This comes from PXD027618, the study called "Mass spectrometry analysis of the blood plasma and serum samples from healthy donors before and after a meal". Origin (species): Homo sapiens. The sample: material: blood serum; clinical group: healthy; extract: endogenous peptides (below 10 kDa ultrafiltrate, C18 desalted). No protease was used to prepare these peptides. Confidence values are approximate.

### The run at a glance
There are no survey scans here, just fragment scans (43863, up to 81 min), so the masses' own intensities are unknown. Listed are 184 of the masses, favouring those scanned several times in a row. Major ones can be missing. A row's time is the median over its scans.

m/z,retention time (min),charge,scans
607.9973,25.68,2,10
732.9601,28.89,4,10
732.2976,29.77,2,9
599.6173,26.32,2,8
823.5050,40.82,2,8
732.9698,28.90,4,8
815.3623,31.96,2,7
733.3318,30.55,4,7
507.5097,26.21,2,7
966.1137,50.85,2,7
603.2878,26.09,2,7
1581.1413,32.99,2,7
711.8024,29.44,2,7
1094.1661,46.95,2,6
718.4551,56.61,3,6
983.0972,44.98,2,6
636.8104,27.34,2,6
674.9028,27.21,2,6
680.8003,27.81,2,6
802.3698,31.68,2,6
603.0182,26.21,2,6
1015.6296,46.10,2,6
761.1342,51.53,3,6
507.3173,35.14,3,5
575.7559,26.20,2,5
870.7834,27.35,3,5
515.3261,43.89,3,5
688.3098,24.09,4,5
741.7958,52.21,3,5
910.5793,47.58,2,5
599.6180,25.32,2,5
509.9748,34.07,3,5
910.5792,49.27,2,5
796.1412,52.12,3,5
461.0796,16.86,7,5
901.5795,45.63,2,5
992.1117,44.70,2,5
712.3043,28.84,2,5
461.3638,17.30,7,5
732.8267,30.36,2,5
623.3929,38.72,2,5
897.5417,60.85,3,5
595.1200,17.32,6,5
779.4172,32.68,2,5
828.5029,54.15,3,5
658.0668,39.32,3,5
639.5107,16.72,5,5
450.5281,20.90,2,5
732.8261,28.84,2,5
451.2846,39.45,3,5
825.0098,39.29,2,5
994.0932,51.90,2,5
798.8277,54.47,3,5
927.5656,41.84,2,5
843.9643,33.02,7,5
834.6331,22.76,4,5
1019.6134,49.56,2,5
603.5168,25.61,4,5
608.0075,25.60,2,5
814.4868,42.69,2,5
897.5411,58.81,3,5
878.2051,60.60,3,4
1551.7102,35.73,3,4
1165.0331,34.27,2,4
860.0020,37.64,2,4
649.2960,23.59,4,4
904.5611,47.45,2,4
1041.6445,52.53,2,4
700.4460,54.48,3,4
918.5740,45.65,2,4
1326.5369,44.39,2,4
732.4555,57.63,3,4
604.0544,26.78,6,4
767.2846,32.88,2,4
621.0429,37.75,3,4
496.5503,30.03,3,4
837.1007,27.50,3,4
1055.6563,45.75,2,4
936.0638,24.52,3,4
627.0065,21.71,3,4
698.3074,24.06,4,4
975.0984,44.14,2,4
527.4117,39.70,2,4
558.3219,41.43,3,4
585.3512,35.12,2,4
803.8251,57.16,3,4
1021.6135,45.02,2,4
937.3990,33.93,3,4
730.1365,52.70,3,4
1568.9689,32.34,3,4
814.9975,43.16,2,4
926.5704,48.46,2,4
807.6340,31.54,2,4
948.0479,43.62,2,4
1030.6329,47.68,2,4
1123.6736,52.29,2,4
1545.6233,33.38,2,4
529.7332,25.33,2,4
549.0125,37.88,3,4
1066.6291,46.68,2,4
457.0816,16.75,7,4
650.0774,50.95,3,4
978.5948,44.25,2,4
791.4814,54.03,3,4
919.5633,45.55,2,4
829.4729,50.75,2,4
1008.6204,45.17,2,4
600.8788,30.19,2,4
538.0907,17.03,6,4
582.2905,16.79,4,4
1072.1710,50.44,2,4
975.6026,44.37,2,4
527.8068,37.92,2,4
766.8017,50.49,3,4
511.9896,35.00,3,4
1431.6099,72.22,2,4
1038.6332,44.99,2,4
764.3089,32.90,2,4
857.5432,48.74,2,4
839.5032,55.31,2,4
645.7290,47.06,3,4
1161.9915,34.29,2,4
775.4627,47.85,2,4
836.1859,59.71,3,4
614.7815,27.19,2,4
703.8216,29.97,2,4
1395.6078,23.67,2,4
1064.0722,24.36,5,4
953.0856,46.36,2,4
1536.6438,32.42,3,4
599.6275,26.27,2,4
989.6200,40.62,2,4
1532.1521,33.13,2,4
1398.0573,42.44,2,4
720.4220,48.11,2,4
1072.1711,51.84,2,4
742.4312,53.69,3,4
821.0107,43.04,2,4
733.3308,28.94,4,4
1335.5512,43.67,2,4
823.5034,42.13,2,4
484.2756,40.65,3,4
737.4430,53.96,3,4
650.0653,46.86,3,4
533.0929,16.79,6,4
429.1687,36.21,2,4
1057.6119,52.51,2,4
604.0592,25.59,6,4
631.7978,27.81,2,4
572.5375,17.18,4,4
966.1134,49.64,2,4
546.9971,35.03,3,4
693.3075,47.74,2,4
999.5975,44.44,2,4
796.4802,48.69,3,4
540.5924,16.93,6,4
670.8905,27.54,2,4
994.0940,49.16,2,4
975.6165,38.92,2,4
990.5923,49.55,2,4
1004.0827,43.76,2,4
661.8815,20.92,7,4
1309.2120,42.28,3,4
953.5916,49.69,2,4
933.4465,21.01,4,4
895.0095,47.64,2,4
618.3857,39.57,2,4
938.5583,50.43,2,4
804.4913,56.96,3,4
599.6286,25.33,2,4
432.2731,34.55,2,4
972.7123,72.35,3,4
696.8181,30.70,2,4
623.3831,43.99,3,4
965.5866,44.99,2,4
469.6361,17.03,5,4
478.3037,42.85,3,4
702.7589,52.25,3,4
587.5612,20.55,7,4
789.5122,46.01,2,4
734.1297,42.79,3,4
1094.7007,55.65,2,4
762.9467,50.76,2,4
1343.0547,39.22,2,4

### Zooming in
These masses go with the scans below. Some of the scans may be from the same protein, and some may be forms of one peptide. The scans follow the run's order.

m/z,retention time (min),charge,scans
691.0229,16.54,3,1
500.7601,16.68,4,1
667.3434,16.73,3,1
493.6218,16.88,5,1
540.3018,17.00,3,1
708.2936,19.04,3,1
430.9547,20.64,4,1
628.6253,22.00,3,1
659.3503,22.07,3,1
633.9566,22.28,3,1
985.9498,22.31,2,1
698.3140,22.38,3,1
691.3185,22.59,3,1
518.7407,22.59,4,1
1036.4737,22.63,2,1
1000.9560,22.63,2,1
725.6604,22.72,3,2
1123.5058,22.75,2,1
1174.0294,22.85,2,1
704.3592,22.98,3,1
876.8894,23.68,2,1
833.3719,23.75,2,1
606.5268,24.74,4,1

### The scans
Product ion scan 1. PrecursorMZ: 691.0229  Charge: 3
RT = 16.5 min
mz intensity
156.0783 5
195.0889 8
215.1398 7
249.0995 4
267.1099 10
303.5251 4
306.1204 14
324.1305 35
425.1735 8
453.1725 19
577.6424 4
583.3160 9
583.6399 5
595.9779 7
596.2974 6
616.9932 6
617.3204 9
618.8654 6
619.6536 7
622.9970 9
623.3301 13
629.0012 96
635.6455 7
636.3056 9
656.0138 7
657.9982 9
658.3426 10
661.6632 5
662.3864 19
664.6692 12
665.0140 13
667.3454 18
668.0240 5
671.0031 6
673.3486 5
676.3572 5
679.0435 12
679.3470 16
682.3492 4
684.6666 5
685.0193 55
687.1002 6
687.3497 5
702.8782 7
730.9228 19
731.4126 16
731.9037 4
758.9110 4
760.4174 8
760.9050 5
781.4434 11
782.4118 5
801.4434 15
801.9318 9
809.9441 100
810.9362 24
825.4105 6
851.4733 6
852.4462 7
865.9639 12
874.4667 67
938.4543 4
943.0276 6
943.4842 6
Fragment assignments: y15++ 809.9441, y17+++ 629.0012, y16++ 874.4667, p-H2O+++ 685.0193, b3 324.1305, y13++ 730.9228, y12++ 662.3864, b4 453.1725, y18+++ 667.3454, y15-NH3++ 801.4434, b6++ 306.1204, y16-NH3++ 865.9639, y14++ 781.4434, int. HE 267.1099, y16+++ 583.3160, int. GH 195.0889, y2 215.1398, y11++ 618.8654, y8 851.4733, int. HE-H2O 249.0995
Leading candidate: ADHEGTHSTKRGHAKSRPV (0.90)
Protein: Fibrinogen alpha chain (FGA, P02671)

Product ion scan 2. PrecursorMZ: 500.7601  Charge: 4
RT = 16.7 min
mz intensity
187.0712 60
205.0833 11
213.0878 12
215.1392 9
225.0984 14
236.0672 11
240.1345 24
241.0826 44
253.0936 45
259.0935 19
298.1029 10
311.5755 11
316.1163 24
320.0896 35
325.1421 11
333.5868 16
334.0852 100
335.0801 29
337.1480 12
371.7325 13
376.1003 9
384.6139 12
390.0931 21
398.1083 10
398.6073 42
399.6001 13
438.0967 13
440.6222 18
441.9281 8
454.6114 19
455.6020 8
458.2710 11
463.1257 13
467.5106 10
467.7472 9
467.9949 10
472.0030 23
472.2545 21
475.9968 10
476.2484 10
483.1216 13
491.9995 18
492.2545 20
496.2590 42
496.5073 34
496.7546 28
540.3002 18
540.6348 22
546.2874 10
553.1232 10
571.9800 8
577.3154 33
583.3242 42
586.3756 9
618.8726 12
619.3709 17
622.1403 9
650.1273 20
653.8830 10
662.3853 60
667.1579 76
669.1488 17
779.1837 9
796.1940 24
Relative to scan 1, the neutral mass is about 71.04 Da lighter. Recurring here: that scan's y2, y11++, y12++ and y16+++. Shifted by that mass: scan 1's b3 to 253.0936 (b2 here).
Fragment assignments: y12++ 662.3853, b2 253.0936, p-H2O++++ 496.2590, y16+++ 583.3242, p-NH3++++ 496.5073, p-NH3++++ isotope 496.7546, y17++++ 472.0030, y15+++ isotope 540.6348, y17++++ isotope 472.2545, y15+++ 540.3002, y11++ isotope 619.3709, a2 225.0984, y11++ 618.8726, y4 458.2710, y12-NH3++ 653.8830, y5 586.3756, y2 215.1392, y12+++ 441.9281
Leading candidate: DHEGTHSTKRGHAKSRPV (0.90)
Protein: Fibrinogen alpha chain (FGA, P02671)

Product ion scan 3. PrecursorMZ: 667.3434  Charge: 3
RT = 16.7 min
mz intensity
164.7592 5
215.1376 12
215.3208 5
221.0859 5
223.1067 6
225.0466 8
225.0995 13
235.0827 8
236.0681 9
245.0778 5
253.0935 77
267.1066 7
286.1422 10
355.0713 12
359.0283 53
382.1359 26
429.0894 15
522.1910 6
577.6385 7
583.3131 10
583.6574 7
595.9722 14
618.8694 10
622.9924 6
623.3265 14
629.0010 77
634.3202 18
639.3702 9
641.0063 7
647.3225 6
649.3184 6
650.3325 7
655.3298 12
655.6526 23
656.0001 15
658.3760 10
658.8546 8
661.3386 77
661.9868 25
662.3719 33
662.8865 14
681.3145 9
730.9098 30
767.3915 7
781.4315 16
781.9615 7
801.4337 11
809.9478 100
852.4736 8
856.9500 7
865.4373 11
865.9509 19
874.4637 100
The same neutral mass as scan 2, at another charge and at about the same time. The peaks in common include that scan's b2, y2, y11++, y12++ and y16+++.
Fragment assignments: y15++ 809.9478, y16++ 874.4637, y17+++ 629.0010, b2 253.0935, p-H2O+++ 661.3386, y12++ 662.3719, y13++ 730.9098, b3 382.1359, y16-NH3++ 865.9509, y14++ 781.4315, a2 225.0995, y2 215.1376, y15-NH3++ 801.4337, y16+++ 583.3131, y11++ 618.8694, b2-H2O 235.0827, int. HE 267.1066, b5-H2O 522.1910
Leading candidate: DHEGTHSTKRGHAKSRPV (0.90)
Protein: Fibrinogen alpha chain (FGA, P02671)

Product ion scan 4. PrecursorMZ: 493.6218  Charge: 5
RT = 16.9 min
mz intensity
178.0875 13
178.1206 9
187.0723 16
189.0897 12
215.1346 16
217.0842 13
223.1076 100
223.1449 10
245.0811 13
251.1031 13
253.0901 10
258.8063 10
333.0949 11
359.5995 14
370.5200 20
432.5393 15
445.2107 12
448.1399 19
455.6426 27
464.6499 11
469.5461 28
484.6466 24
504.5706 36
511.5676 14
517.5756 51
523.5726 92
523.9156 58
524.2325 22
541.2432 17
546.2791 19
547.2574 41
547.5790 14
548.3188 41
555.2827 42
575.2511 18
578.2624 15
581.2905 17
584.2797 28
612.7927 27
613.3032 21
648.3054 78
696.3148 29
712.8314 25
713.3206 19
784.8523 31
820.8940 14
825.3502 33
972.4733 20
Fragment assignments: a2 223.1076, y15+++ 523.5726, y12++ 648.3054, y10++ 555.2827, y16+++ 547.2574, y5 548.3188, y14+++ 504.5706, b7 825.3502, y15++ 784.8523, b6 696.3148, y11++ 612.7927, y13++ 712.8314, y10+++ 370.5200, y9 972.4733, y10-H2O++ 546.2791, int. AD 187.0723, y12+++ 432.5393, int. SE 217.0842, b2 251.1031
Leading candidate: SYKMADEAGSEADHEGTHSTKRG (0.99)
Protein: Fibrinogen alpha chain (FGA, P02671)

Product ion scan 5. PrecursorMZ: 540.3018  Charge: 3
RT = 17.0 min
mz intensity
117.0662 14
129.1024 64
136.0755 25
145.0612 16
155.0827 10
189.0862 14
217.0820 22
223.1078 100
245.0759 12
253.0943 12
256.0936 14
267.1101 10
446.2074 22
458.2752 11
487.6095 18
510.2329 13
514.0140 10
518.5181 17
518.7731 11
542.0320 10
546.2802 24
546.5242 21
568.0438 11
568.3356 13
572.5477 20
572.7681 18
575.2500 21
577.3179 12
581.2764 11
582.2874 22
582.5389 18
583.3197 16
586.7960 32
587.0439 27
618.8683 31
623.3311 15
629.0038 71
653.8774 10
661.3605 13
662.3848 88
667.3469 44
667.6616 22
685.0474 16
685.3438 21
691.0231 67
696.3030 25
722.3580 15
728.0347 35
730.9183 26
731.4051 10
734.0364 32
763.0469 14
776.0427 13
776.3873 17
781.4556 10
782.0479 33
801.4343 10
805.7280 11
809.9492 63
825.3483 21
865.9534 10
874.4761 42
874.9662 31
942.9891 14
Against scan 3, this peptide measures about 381.12 Da lighter. Shared peaks include scan 3's y11++, y12++ and y13++.
Fragment assignments: y12++ 662.3848, p++ 809.9492, y11++ 618.8683, y13++ 730.9183, y13+++ 487.6095, y10++ 568.3356, y4 458.2752, y12-NH3++ 653.8774
Leading candidate: GTHSTKRGHAKSRPV (0.90)
Protein: Fibrinogen alpha chain (FGA, P02671)

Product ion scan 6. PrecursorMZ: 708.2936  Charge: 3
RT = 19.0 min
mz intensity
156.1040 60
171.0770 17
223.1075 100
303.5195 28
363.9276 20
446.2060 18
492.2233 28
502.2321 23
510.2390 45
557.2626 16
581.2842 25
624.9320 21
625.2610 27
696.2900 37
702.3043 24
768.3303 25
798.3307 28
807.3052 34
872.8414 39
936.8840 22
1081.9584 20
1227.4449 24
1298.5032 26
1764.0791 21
Fragment assignments: y4++ 223.1075, b4 510.2390, y17++ 872.8414, b6 696.2900, y16++ 807.3052, b4-H2O 492.2233, y18+++ isotope 625.2610, y13 1298.5032, y7 768.3303, b5 581.2842, y5 502.2321, y18++ 936.8840, y18+++ 624.9320, int. KMAD 446.2060
Leading candidate: SYKMADEAGSEADHEGTHST (0.90)
Protein: Fibrinogen alpha chain (FGA, P02671)

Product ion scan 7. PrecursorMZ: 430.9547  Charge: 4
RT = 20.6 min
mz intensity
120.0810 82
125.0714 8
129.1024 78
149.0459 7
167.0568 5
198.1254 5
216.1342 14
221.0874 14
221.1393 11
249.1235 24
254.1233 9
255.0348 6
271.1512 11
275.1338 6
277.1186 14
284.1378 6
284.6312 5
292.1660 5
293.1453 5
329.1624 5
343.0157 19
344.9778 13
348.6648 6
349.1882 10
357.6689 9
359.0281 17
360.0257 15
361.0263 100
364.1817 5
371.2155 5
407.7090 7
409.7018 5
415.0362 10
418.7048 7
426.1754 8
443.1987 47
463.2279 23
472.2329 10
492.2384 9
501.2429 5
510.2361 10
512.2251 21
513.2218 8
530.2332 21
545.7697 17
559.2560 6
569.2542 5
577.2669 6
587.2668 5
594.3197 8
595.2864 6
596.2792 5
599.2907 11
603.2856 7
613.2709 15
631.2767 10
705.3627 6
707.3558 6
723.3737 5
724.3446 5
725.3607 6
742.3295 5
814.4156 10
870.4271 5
Fragment assignments: immonium F 120.0810, b4 443.1987, y8-H2O++ 463.2279, b5 530.2332, b5-H2O 512.2251, y9++ 545.7697, b6-H2O 613.2709, b2 271.1512, y5 599.2907, y3 349.1882, y7 814.4156, y8++ 472.2329, int. SYKM 510.2361, b6 631.2767, b2-NH3 254.1233, b4-NH3 426.1754, a6 603.2856, y7++ 407.7090, b13-NH3++ 742.3295, y9+++ 364.1817, y10++ 596.2792
Leading candidate: NRGDSTFESKSYKMA (0.99)
Protein: Fibrinogen alpha chain (FGA, P02671)

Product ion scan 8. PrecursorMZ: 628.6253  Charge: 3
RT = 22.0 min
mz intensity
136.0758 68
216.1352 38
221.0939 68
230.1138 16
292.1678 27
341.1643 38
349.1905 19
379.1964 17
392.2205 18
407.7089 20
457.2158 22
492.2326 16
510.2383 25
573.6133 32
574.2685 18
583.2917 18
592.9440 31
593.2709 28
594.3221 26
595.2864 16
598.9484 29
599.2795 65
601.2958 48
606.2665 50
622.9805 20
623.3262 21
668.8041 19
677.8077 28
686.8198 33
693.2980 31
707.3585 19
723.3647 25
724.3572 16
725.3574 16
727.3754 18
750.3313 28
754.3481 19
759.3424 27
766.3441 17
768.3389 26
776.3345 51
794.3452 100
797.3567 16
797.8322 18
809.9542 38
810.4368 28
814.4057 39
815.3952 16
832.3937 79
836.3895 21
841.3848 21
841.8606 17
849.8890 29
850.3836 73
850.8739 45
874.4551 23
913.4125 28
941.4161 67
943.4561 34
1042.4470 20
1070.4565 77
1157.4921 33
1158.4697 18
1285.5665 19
Against scan 7, this peptide measures about 163.06 Da heavier. Shared peaks include scan 7's y3, y5, y7 and y7++. Moved by the same mass: that scan's b4 to 606.2665 (b5 here), b5 to 693.2980 (b6 here), b6 to 794.3452 (b7 here).
Fragment assignments: b7 794.3452, b14++ 832.3937, b9 1070.4565, y2 221.0939, immonium Y 136.0758, b8 941.4161, y5 599.2795, b7-H2O 776.3345, b5 606.2665, y7 814.4057, int. SK 216.1352, y8 943.4561, b10 1157.4921, b12++ 686.8198, b6 693.2980, a8 913.4125, b12-H2O++ 677.8077, int. YK 292.1678, b13-H2O++ 759.3424, b13++ 768.3389, int. SYKM 510.2383, y7++ 407.7089, y3 349.1905, b11 1285.5665, y15+++ 574.2685, y6 727.3754, int. KSY 379.1964, a7 766.3441
Leading candidate: YNRGDSTFESKSYKMA (0.99)
Protein: Fibrinogen alpha chain (FGA, P02671)

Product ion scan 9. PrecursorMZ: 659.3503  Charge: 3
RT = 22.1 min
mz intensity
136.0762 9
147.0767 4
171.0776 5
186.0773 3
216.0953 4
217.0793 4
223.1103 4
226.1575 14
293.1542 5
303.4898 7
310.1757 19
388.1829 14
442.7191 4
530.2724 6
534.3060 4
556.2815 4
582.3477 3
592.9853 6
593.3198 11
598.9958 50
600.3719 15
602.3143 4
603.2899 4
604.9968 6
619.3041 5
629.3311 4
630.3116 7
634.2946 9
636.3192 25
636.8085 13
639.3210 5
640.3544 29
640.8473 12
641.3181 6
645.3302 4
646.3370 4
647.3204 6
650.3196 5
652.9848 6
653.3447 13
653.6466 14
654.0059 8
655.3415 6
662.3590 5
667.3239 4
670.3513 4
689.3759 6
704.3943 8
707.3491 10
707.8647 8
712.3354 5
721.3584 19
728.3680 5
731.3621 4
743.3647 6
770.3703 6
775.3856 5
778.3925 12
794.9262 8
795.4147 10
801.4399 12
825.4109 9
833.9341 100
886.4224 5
Fragment assignments: b15++ 833.9341, b11++ 636.3192, b13++ 721.3584, y2 310.1757, b4 388.1829, p-H2O+++ 653.3447, immonium Y 136.0762, b15-NH3++ 825.4109, y13++ 794.9262, b9++ 530.2724, b8-NH3 886.4224, y2-NH3 293.1542, y2-NH3++ 147.0767
Leading candidate: SGKDPDRFRPDGLPKKY (0.90)
Protein: Serum amyloid A-4 protein (SAA4, P35542)

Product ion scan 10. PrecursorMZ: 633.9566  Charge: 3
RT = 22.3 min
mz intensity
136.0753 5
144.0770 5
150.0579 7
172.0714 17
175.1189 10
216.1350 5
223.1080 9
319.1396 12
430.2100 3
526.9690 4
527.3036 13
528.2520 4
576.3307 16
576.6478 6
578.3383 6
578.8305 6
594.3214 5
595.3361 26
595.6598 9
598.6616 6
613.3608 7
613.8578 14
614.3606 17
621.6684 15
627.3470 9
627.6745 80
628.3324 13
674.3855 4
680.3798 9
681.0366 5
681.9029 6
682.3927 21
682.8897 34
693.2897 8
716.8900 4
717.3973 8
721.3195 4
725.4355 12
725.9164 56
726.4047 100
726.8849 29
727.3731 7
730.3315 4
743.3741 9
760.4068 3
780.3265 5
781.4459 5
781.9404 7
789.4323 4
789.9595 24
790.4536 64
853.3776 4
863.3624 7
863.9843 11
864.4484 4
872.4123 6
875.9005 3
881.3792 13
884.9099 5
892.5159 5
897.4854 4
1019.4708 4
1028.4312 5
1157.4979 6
Fragment assignments: b8 881.3792, a2 223.1080, y6 743.3741, b6 693.2897, y1 150.0579, b8-H2O 863.3624, y7 872.4123, b10 1157.4979, b7 780.3265, b9 1028.4312, immonium Y 136.0753, b13++ 730.3315, y8 1019.4708, y4 528.2520, a8 853.3776, b13-H2O++ 721.3195, b15++ 875.9005
Leading candidate: SYNRGDSTFESKSYKM (0.90)
Protein: Fibrinogen alpha chain (FGA, P02671)

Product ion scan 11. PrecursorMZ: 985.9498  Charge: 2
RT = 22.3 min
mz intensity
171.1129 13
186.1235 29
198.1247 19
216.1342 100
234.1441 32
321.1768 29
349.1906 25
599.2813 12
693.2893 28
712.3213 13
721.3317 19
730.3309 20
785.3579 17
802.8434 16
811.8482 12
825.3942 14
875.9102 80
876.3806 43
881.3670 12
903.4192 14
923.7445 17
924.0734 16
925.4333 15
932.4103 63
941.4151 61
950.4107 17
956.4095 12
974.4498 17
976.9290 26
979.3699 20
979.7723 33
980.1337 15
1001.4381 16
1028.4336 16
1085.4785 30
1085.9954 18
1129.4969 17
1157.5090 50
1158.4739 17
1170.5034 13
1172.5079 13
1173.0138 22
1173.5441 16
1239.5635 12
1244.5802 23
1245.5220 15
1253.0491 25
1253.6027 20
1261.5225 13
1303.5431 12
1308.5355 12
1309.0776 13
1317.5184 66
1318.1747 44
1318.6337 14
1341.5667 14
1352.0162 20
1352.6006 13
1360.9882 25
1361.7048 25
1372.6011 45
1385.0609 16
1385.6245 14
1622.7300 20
Relative to scan 10, the neutral mass is about 71.04 Da heavier. The peaks in common include that scan's b6, b8, b9, b13++ and b15++. Shifted by that mass: scan 10's y4 to 599.2813 (y5 here).
Fragment assignments: b15++ 875.9102, b16-H2O++ 932.4103, b16++ 941.4151, b12 1372.6011, b6 693.2893, p-H2O++ 976.9290, y3 349.1906, b13++ 730.3309, y10-H2O 1173.5441, b14-H2O++ 802.8434, b9 1028.4336, y8-H2O 925.4333, y5 599.2813, b8 881.3670, b14++ 811.8482
Leading candidate: SYNRGDSTFESKSYKMA (0.99)
Protein: Fibrinogen alpha chain (FGA, P02671)

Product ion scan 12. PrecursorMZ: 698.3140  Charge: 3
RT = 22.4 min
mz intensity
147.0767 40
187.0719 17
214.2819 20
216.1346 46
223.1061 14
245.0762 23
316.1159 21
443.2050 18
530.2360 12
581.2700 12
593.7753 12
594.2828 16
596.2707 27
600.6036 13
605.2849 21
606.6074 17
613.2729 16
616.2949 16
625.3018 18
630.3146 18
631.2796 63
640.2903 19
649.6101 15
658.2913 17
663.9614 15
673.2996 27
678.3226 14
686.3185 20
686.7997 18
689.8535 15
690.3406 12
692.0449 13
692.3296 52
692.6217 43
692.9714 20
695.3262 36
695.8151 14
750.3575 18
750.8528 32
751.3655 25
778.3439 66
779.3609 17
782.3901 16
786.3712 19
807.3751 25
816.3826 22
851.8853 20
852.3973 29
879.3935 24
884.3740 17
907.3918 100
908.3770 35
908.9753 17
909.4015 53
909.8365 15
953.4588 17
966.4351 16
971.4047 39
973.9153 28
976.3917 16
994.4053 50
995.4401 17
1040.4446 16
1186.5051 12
Against scan 7, the neutral mass is about 372.13 Da heavier. Shared peaks include scan 7's b4, b5 and b6. Moved by the same mass, divided by the ion's charge: that scan's y5 to 971.4047 (y9 here), y7++ to 593.7753 (y11++ here), y8++ to 658.2913 (y12++ here).
Fragment assignments: b8 907.3918, b7 778.3439, b6 631.2796, b16++ 909.4015, b9 994.4053, int. SK 216.1346, p-NH3+++ 692.6217, y2 147.0767, y9 971.4047, b13++ 750.8528, b17++ 973.9153, b11-H2O++ 596.2707, b14-H2O++ 807.3751, a8 879.3935, int. DE 245.0762, b14++ 816.3826, b11++ 605.2849, b15++ 851.8853, b4 443.2050, b12++ 686.7997, y8 884.3740, int. AD 187.0719, y12++ 658.2913, b9-H2O 976.3917, b6-H2O 613.2729, y11++ 593.7753, b5 530.2360
Leading candidate: NRGDSTFESKSYKMADEAG (0.99)
Protein: Fibrinogen alpha chain (FGA, P02671)

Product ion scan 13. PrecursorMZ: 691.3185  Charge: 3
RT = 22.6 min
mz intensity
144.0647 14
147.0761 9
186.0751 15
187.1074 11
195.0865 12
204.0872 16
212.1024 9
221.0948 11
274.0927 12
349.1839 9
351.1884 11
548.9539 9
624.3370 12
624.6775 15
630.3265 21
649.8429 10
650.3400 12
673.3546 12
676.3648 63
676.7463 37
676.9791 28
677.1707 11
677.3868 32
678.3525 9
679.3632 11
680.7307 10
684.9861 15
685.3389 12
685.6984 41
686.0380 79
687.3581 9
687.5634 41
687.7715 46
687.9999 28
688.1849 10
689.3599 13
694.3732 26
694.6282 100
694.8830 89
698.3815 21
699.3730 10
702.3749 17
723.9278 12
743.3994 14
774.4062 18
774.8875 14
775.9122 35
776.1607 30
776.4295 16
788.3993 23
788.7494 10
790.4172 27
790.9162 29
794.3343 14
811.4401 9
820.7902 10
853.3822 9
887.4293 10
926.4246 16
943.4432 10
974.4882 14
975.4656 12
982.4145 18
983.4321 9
Against scan 11, the neutral mass is about 101.05 Da heavier. Shared peaks include scan 11's y3. Moved by the same mass, divided by the ion's charge: scan 11's b6 to 794.3343 (b7 here), b8 to 982.4145 (b9 here), b15++ to 926.4246 (b16++ here).
Fragment assignments: b9 982.4145, b16++ 926.4246, b7 794.3343, y2 221.0948, y8 943.4432, b17-NH3++ 983.4321, y3 349.1839, b15-H2O++ 853.3822
Leading candidate: TSYNRGDSTFESKSYKMA (0.90)
Protein: Fibrinogen alpha chain (FGA, P02671)

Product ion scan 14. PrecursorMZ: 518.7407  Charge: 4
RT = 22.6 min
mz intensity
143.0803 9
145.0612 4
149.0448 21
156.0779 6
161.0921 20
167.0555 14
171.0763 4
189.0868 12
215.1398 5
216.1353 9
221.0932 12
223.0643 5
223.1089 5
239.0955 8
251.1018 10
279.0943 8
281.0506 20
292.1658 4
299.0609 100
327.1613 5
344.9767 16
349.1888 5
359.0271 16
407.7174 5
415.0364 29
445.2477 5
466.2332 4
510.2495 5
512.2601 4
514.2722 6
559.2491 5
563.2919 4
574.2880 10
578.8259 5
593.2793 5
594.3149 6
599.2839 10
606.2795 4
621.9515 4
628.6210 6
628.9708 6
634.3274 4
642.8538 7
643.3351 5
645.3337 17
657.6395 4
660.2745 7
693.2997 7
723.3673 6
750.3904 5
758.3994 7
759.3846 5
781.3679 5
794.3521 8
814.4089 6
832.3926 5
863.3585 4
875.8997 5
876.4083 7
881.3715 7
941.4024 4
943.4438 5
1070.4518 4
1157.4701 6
The same neutral mass as scan 13, in a different charge state and at about the same time. Shared peaks include that scan's b7, y2, y3 and y8.
Fragment assignments: a2 161.0921, b2 189.0868, y2 221.0932, y5 599.2839, b7 794.3521, b8 881.3715, y16+++ 628.6210, y7 814.4089, y8 943.4438, y3 349.1888, y7++ 407.7174, b2-H2O 171.0763, y17+++ 657.6395, b8-H2O 863.3585, y4 512.2601
Leading candidate: TSYNRGDSTFESKSYKMA (0.99)
Protein: Fibrinogen alpha chain (FGA, P02671)

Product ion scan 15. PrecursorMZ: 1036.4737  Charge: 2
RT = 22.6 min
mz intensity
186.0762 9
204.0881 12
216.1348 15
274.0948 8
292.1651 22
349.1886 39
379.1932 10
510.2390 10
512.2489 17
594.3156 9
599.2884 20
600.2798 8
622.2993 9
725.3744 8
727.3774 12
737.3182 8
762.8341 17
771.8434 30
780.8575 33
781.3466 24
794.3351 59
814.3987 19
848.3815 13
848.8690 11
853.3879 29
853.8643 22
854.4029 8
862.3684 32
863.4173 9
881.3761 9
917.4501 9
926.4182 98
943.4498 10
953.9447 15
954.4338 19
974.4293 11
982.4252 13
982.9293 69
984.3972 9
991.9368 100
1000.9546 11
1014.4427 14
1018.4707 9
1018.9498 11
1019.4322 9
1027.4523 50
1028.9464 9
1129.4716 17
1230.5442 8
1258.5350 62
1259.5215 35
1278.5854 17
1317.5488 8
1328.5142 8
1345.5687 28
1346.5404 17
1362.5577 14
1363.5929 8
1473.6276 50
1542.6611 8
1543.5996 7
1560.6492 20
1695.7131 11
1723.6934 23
Same neutral mass as scan 13, at another charge and at about the same time. Recurring here: that scan's b7, b9, b16++, y3 and y8.
Fragment assignments: b17++ 991.9368, b16++ 926.4182, b17-H2O++ 982.9293, b11 1258.5350, b7 794.3351, p-H2O++ 1027.4523, b13 1473.6276, y3 349.1886, b14++ 780.8575, b15++ 862.3684, b14-H2O++ 771.8434, b15-H2O++ 853.3879, b12 1345.5687, int. YK 292.1651, b15-NH3++ 853.8643, y5 599.2884, y7 814.3987, y11 1278.5854, y4 512.2489, b10 1129.4716, int. SK 216.1348, b9 982.4252, y6 727.3774, y8 943.4498, int. KSY 379.1932, int. SYKM 510.2390, b5 622.2993, b8 881.3761, b13++ 737.3182, b14-H2O 1542.6611, b12-NH3 1328.5142
Leading candidate: TSYNRGDSTFESKSYKMA (0.99)
Protein: Fibrinogen alpha chain (FGA, P02671)

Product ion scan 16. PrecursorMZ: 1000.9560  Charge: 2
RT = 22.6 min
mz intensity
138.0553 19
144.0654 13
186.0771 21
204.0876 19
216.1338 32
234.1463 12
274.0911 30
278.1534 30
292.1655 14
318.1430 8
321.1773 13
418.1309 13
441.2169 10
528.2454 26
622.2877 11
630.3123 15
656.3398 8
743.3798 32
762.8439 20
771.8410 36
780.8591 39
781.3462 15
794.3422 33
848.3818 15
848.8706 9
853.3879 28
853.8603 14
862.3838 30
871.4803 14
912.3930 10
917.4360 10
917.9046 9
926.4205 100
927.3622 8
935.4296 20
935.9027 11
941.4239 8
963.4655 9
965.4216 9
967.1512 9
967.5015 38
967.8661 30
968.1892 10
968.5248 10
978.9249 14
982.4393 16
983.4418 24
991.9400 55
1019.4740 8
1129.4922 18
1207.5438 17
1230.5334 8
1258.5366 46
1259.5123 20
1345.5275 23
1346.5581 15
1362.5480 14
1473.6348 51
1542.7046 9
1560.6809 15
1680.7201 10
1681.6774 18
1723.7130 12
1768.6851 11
Relative to scan 15, the neutral mass is about 71.04 Da lighter. The peaks in common include scan 15's b7, b9, b10, b11, b13, b14++, b15++ and b16++. Moved by the same mass: scan 15's y3 to 278.1534 (y2 here), y4 to 441.2169 (y3 here), y5 to 528.2454 (y4 here), y6 to 656.3398 (y5 here), y7 to 743.3798 (y6 here).
Fragment assignments: b16++ 926.4205, p-H2O++ 991.9400, b13 1473.6348, b11 1258.5366, b14++ 780.8591, b14-H2O++ 771.8410, b7 794.3422, int. SK 216.1338, y6 743.3798, y2 278.1534, b15++ 862.3838, b15-H2O++ 853.3879, y4 528.2454, b10 1129.4922, y10 1207.5438, b9 982.4393, b14 1560.6809, b15-NH3++ 853.8603, int. YK 292.1655, b5 622.2877, y3 441.2169, b16-H2O++ 917.4360, b16-NH3++ 917.9046, b14-H2O 1542.7046, y8 1019.4740, y16-H2O++ 941.4239, a11 1230.5334, y5 656.3398
Leading candidate: TSYNRGDSTFESKSYKM (0.99)
Protein: Fibrinogen alpha chain (FGA, P02671)

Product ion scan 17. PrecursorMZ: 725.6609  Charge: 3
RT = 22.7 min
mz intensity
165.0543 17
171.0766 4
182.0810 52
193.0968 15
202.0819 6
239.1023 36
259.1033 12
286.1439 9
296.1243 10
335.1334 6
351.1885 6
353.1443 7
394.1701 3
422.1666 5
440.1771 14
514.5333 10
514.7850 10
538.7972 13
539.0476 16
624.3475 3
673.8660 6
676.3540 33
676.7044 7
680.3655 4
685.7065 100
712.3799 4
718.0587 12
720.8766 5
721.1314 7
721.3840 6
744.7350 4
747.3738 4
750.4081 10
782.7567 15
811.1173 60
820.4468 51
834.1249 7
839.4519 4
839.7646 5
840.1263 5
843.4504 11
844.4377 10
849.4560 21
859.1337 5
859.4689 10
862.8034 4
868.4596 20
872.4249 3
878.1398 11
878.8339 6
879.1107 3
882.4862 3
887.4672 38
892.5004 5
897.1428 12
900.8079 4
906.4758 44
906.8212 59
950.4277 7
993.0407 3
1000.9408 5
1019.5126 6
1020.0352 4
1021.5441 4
Fragment assignments: y16++ 950.4277, y17++ 1000.9408, y7 872.4249
Leading candidate: SSTSYNRGDSTFESKSYKM (0.60)
Protein: Fibrinogen alpha chain (FGA, P02671), if the peptide is right

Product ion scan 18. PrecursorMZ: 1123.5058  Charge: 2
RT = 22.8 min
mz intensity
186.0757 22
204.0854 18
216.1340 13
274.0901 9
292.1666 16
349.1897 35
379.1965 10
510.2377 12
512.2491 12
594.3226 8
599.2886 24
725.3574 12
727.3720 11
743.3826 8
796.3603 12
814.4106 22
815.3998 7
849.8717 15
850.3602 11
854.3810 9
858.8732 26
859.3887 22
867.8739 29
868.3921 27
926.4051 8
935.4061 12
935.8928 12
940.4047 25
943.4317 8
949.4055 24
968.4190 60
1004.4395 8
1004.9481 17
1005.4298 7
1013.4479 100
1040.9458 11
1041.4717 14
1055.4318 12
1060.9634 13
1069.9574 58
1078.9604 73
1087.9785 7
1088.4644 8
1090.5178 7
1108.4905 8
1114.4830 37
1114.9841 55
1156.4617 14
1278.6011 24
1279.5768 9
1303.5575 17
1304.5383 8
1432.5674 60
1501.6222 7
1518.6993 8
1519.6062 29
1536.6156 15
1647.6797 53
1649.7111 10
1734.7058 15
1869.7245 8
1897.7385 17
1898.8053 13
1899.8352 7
Relative to scan 14, the neutral mass is about 174.06 Da heavier. Recurring here: scan 14's y3, y4, y5, y7 and y8. Moved by the same mass: scan 14's b7 to 968.4190 (b9 here), b8 to 1055.4318 (b10 here).
Fragment assignments: b18++ 1013.4479, b19++ 1078.9604, b13 1432.5674, b9 968.4190, b19-H2O++ 1069.9574, p-NH3++ 1114.9841, p-H2O++ 1114.4830, y3 349.1897, b14 1519.6062, b16++ 867.8739, b16-H2O++ 858.8732, b17-H2O++ 940.4047, y5 599.2886, b17++ 949.4055, y11 1278.6011, y7 814.4106, b12 1303.5575, b18-NH3++ 1004.9481, b11 1156.4617, int. SK 216.1340, int. SYKM 510.2377, b7 796.3603, b10 1055.4318, y4 512.2491, y6 727.3720, int. KSY 379.1965, y8-NH3 926.4051, y8 943.4317, b18-H2O++ 1004.4395, y9 1090.5178, b14-H2O 1501.6222
Leading candidate: SSTSYNRGDSTFESKSYKMA (0.99)
Protein: Fibrinogen alpha chain (FGA, P02671)

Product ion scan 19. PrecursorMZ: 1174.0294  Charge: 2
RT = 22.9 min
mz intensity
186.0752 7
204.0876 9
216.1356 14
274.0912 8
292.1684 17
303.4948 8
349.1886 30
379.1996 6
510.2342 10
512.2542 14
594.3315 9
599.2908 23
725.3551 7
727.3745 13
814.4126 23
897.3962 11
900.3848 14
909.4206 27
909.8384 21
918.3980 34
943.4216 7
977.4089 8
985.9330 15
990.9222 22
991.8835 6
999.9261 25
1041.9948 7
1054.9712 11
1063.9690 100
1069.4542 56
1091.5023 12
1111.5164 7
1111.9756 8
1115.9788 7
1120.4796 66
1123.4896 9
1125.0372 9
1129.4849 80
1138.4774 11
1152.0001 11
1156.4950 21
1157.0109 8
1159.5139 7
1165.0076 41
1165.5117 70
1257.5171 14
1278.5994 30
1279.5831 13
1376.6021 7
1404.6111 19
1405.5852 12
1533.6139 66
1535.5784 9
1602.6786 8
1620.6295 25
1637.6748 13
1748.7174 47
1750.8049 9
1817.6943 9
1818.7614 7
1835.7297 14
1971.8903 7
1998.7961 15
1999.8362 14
Against scan 18, the neutral mass is about 101.05 Da heavier. Recurring here: that scan's y3, y4, y5, y6, y7 and y11. Moved by the same mass: scan 18's b7 to 897.3962 (b8 here), b9 to 1069.4542 (b10 here), b10 to 1156.4950 (b11 here), b11 to 1257.5171 (b12 here), b12 to 1404.6111 (b13 here).
Fragment assignments: b19++ 1063.9690, b20++ 1129.4849, p-NH3++ 1165.5117, b14 1533.6139, b20-H2O++ 1120.4796, b10 1069.4542, p-H2O++ 1165.0076, b17++ 918.3980, y11 1278.5994, y3 349.1886, b18++ 999.9261, y5 599.2908, y7 814.4126, b18-H2O++ 990.9222, b11 1156.4950, b13 1404.6111, y17++ 985.9330, b12 1257.5171, y4 512.2542, y6 727.3745, b8 897.3962, b19-H2O++ 1054.9712, b11-H2O 1138.4774, int. SYKM 510.2342, y20++ 1123.4896, b15-H2O 1602.6786, y17-NH3++ 977.4089, b17-NH3 1818.7614, y12-NH3 1376.6021
Leading candidate: TSSTSYNRGDSTFESKSYKMA (0.99)
Protein: Fibrinogen alpha chain (FGA, P02671)

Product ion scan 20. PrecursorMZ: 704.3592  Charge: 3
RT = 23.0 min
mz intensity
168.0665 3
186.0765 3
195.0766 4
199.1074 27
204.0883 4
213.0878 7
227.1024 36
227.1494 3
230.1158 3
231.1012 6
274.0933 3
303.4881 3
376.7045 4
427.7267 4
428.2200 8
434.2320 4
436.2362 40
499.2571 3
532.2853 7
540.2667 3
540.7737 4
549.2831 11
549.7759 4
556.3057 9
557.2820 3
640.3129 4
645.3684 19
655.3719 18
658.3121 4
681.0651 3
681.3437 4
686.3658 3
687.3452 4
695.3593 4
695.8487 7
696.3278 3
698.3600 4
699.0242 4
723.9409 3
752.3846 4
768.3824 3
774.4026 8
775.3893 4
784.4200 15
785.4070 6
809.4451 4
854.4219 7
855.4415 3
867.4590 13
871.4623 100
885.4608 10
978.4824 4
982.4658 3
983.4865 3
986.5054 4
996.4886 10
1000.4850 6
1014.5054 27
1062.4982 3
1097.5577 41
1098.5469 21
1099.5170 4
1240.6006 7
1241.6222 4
Fragment assignments: y7 871.4623, y9 1097.5577, y7++ 436.2362, int. EP 227.1024, int. EP-CO 199.1074, b9 1014.5054, y5 645.3684, b6 655.3719, b7 784.4200, b8-H2O 867.4590, y9++ 549.2831, b8 885.4608, b17++ 996.4886, b5 556.3057, y6 774.4026, y7-NH3 854.4219, b11 1240.6006, y4 532.2853, y2-NH3 231.1012, b8-H2O++ 434.2320, y7-NH3++ 427.7267, y9-NH3++ 540.7737, p-H2O+++ 698.3600, y2-H2O 230.1158, y8-NH3 983.4865
Leading candidate: KVEQAVETEPEPELRQQT (0.99)
Protein: Apolipoprotein E (APOE, P02649)

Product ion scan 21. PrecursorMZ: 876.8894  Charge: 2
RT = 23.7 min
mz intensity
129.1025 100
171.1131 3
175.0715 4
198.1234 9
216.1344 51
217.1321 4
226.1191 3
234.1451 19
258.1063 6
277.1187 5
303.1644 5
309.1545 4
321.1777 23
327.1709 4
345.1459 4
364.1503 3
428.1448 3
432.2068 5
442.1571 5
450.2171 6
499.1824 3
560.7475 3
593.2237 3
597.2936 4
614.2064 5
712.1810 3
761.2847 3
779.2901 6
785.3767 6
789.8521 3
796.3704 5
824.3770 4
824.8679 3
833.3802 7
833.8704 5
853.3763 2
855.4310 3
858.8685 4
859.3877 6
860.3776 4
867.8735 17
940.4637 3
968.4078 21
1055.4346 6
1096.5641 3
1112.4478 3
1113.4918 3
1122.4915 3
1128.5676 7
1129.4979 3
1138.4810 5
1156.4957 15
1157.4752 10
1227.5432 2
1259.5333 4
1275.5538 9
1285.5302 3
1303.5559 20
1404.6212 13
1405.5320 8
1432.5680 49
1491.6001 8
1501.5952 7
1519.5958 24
Relative to scan 18, the neutral mass is about 493.23 Da lighter. Recurring here: scan 18's b7, b9, b10 and b12. Moved by the same mass: that scan's y6 to 234.1451 (y2 here), y7 to 321.1777 (y3 here), y9 to 597.2936 (y5 here), y11 to 785.3767 (y7 here).
Fragment assignments: y2-H2O 216.1344, y3 321.1777, b9 968.4078, b12 1303.5559, y2 234.1451, p-H2O++ 867.8735, b11 1156.4957, a12 1275.5538, y15++ 833.3802, b14-H2O 1501.5952, y7 785.3767, b10 1055.4346, b3-H2O 258.1063, y4 450.2171, b7 796.3704, y4-H2O 432.2068, y3-H2O 303.1644, b11-H2O 1138.4810, int. FE 277.1187, b4-H2O 345.1459, b2 175.0715, y5 597.2936, b15++ 824.3770, y15-NH3++ 824.8679, b12-H2O 1285.5302, y14++ 789.8521, int. FES 364.1503, b8 853.3763, y11 1227.5432
Leading candidate: SSTSYNRGDSTFESKS (0.99)
Protein: Fibrinogen alpha chain (FGA, P02671)

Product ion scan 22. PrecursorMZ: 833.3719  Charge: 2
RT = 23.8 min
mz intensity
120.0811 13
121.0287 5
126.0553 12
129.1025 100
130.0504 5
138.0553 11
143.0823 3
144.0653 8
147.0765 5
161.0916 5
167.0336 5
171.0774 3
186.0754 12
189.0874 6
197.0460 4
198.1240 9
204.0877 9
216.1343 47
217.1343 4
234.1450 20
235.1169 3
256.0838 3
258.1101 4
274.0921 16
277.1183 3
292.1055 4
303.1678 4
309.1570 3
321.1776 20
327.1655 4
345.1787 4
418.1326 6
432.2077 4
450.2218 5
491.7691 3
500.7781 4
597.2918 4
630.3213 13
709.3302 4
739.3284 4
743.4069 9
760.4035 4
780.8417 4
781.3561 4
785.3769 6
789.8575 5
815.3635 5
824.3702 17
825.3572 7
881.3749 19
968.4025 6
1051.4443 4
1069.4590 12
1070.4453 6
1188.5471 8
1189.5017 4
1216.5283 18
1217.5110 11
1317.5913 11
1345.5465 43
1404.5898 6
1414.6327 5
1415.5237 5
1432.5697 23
Against scan 21, this peptide measures about 87.04 Da lighter. Shared peaks include scan 21's y2, y3, y4, y5, y7 and y14++. Moved by the same mass: that scan's b7 to 709.3302 (b6 here), b9 to 881.3749 (b8 here), b10 to 968.4025 (b9 here), b11 to 1069.4590 (b10 here), b12 to 1216.5283 (b11 here).
Fragment assignments: y2-H2O 216.1343, b12 1345.5465, y3 321.1776, y2 234.1450, b8 881.3749, b11 1216.5283, p-H2O++ 824.3702, immonium F 120.0811, b10 1069.4590, b9 968.4025, y7 785.3769, b2 189.0874, y4 450.2218, y14++ 789.8575, a2 161.0916, int. ESK-H2O 327.1655, b14++ 780.8417, b10-H2O 1051.4443, int. ESK 345.1787, y3-H2O 303.1678, b3-H2O 258.1101, y13++ 739.3284, y4-H2O 432.2077, y5 597.2918, y14-NH3++ 781.3561, b6 709.3302, int. FE 277.1183, b2-H2O 171.0774
Leading candidate: STSYNRGDSTFESKS (0.99)
Protein: Fibrinogen alpha chain (FGA, P02671)

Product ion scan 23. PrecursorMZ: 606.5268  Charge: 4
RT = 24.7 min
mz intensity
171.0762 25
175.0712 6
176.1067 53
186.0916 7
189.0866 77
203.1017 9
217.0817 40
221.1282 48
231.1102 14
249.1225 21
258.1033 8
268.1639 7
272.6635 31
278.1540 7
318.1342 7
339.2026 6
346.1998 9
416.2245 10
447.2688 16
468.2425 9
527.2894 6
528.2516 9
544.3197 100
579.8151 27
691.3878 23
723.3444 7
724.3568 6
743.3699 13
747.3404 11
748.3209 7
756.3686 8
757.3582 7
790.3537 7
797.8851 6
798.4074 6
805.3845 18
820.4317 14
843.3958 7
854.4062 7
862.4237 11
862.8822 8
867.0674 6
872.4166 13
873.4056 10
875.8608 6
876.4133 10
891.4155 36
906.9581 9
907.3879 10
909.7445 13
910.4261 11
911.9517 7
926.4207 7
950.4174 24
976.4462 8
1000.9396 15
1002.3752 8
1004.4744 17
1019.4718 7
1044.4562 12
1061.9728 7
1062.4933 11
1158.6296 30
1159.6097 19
Against scan 16, this peptide measures about 422.18 Da heavier. Recurring here: scan 16's y2, y4, y6 and y8. Moved by the same mass: that scan's b5 to 1044.4562 (b9 here).
Fragment assignments: a2 221.1282, y16++ 950.4174, b2 249.1225, y17++ 1000.9396, b2-H2O 231.1102, y6 743.3699, y7 872.4166, b9 1044.4562, y4 528.2516, y8 1019.4718, y7-H2O 854.4062, y2 278.1540, b16-NH3++ 875.8608
Leading candidate: FTSSTSYNRGDSTFESKSYKM (0.90)
Protein: Fibrinogen alpha chain (FGA, P02671)

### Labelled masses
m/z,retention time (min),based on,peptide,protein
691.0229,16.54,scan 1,ADHEGTHSTKRGHAKSRPV,FGA
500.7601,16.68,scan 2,DHEGTHSTKRGHAKSRPV,FGA
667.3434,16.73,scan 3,DHEGTHSTKRGHAKSRPV,FGA
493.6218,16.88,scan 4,SYKMADEAGSEADHEGTHSTKRG,FGA
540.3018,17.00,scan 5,GTHSTKRGHAKSRPV,FGA
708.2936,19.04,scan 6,SYKMADEAGSEADHEGTHST,FGA
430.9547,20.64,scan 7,NRGDSTFESKSYKMA,FGA
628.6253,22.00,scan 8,YNRGDSTFESKSYKMA,FGA
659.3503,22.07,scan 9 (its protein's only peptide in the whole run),SGKDPDRFRPDGLPKKY,SAA4 (rests on one peptide)
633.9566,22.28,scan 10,SYNRGDSTFESKSYKM,FGA
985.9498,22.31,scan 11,SYNRGDSTFESKSYKMA,FGA
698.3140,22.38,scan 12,NRGDSTFESKSYKMADEAG,FGA
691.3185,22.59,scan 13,TSYNRGDSTFESKSYKMA,FGA
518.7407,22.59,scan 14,TSYNRGDSTFESKSYKMA,FGA
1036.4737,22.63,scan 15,TSYNRGDSTFESKSYKMA,FGA
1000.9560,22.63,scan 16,TSYNRGDSTFESKSYKM,FGA
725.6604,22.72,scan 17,SSTSYNRGDSTFESKSYKM (uncertain),"FGA, if the peptide is right"
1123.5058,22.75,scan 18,SSTSYNRGDSTFESKSYKMA,FGA
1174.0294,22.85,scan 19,TSSTSYNRGDSTFESKSYKMA,FGA
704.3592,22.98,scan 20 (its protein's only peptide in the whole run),KVEQAVETEPEPELRQQT,APOE (rests on one peptide)
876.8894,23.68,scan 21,SSTSYNRGDSTFESKS,FGA
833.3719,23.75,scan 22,STSYNRGDSTFESKS,FGA
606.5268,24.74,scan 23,FTSSTSYNRGDSTFESKSYKM,FGA

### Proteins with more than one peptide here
- Scans 1, 2, 3, 4, 5, 6, 7, 8, 10, 11, 12, 13, 14, 15, 16, 18, 19, 21, 22 and 23: 17 peptides of Fibrinogen alpha chain (FGA, P02671). These scans cover residues 583-629 of its 866 residues. Scan 17 may belong here too.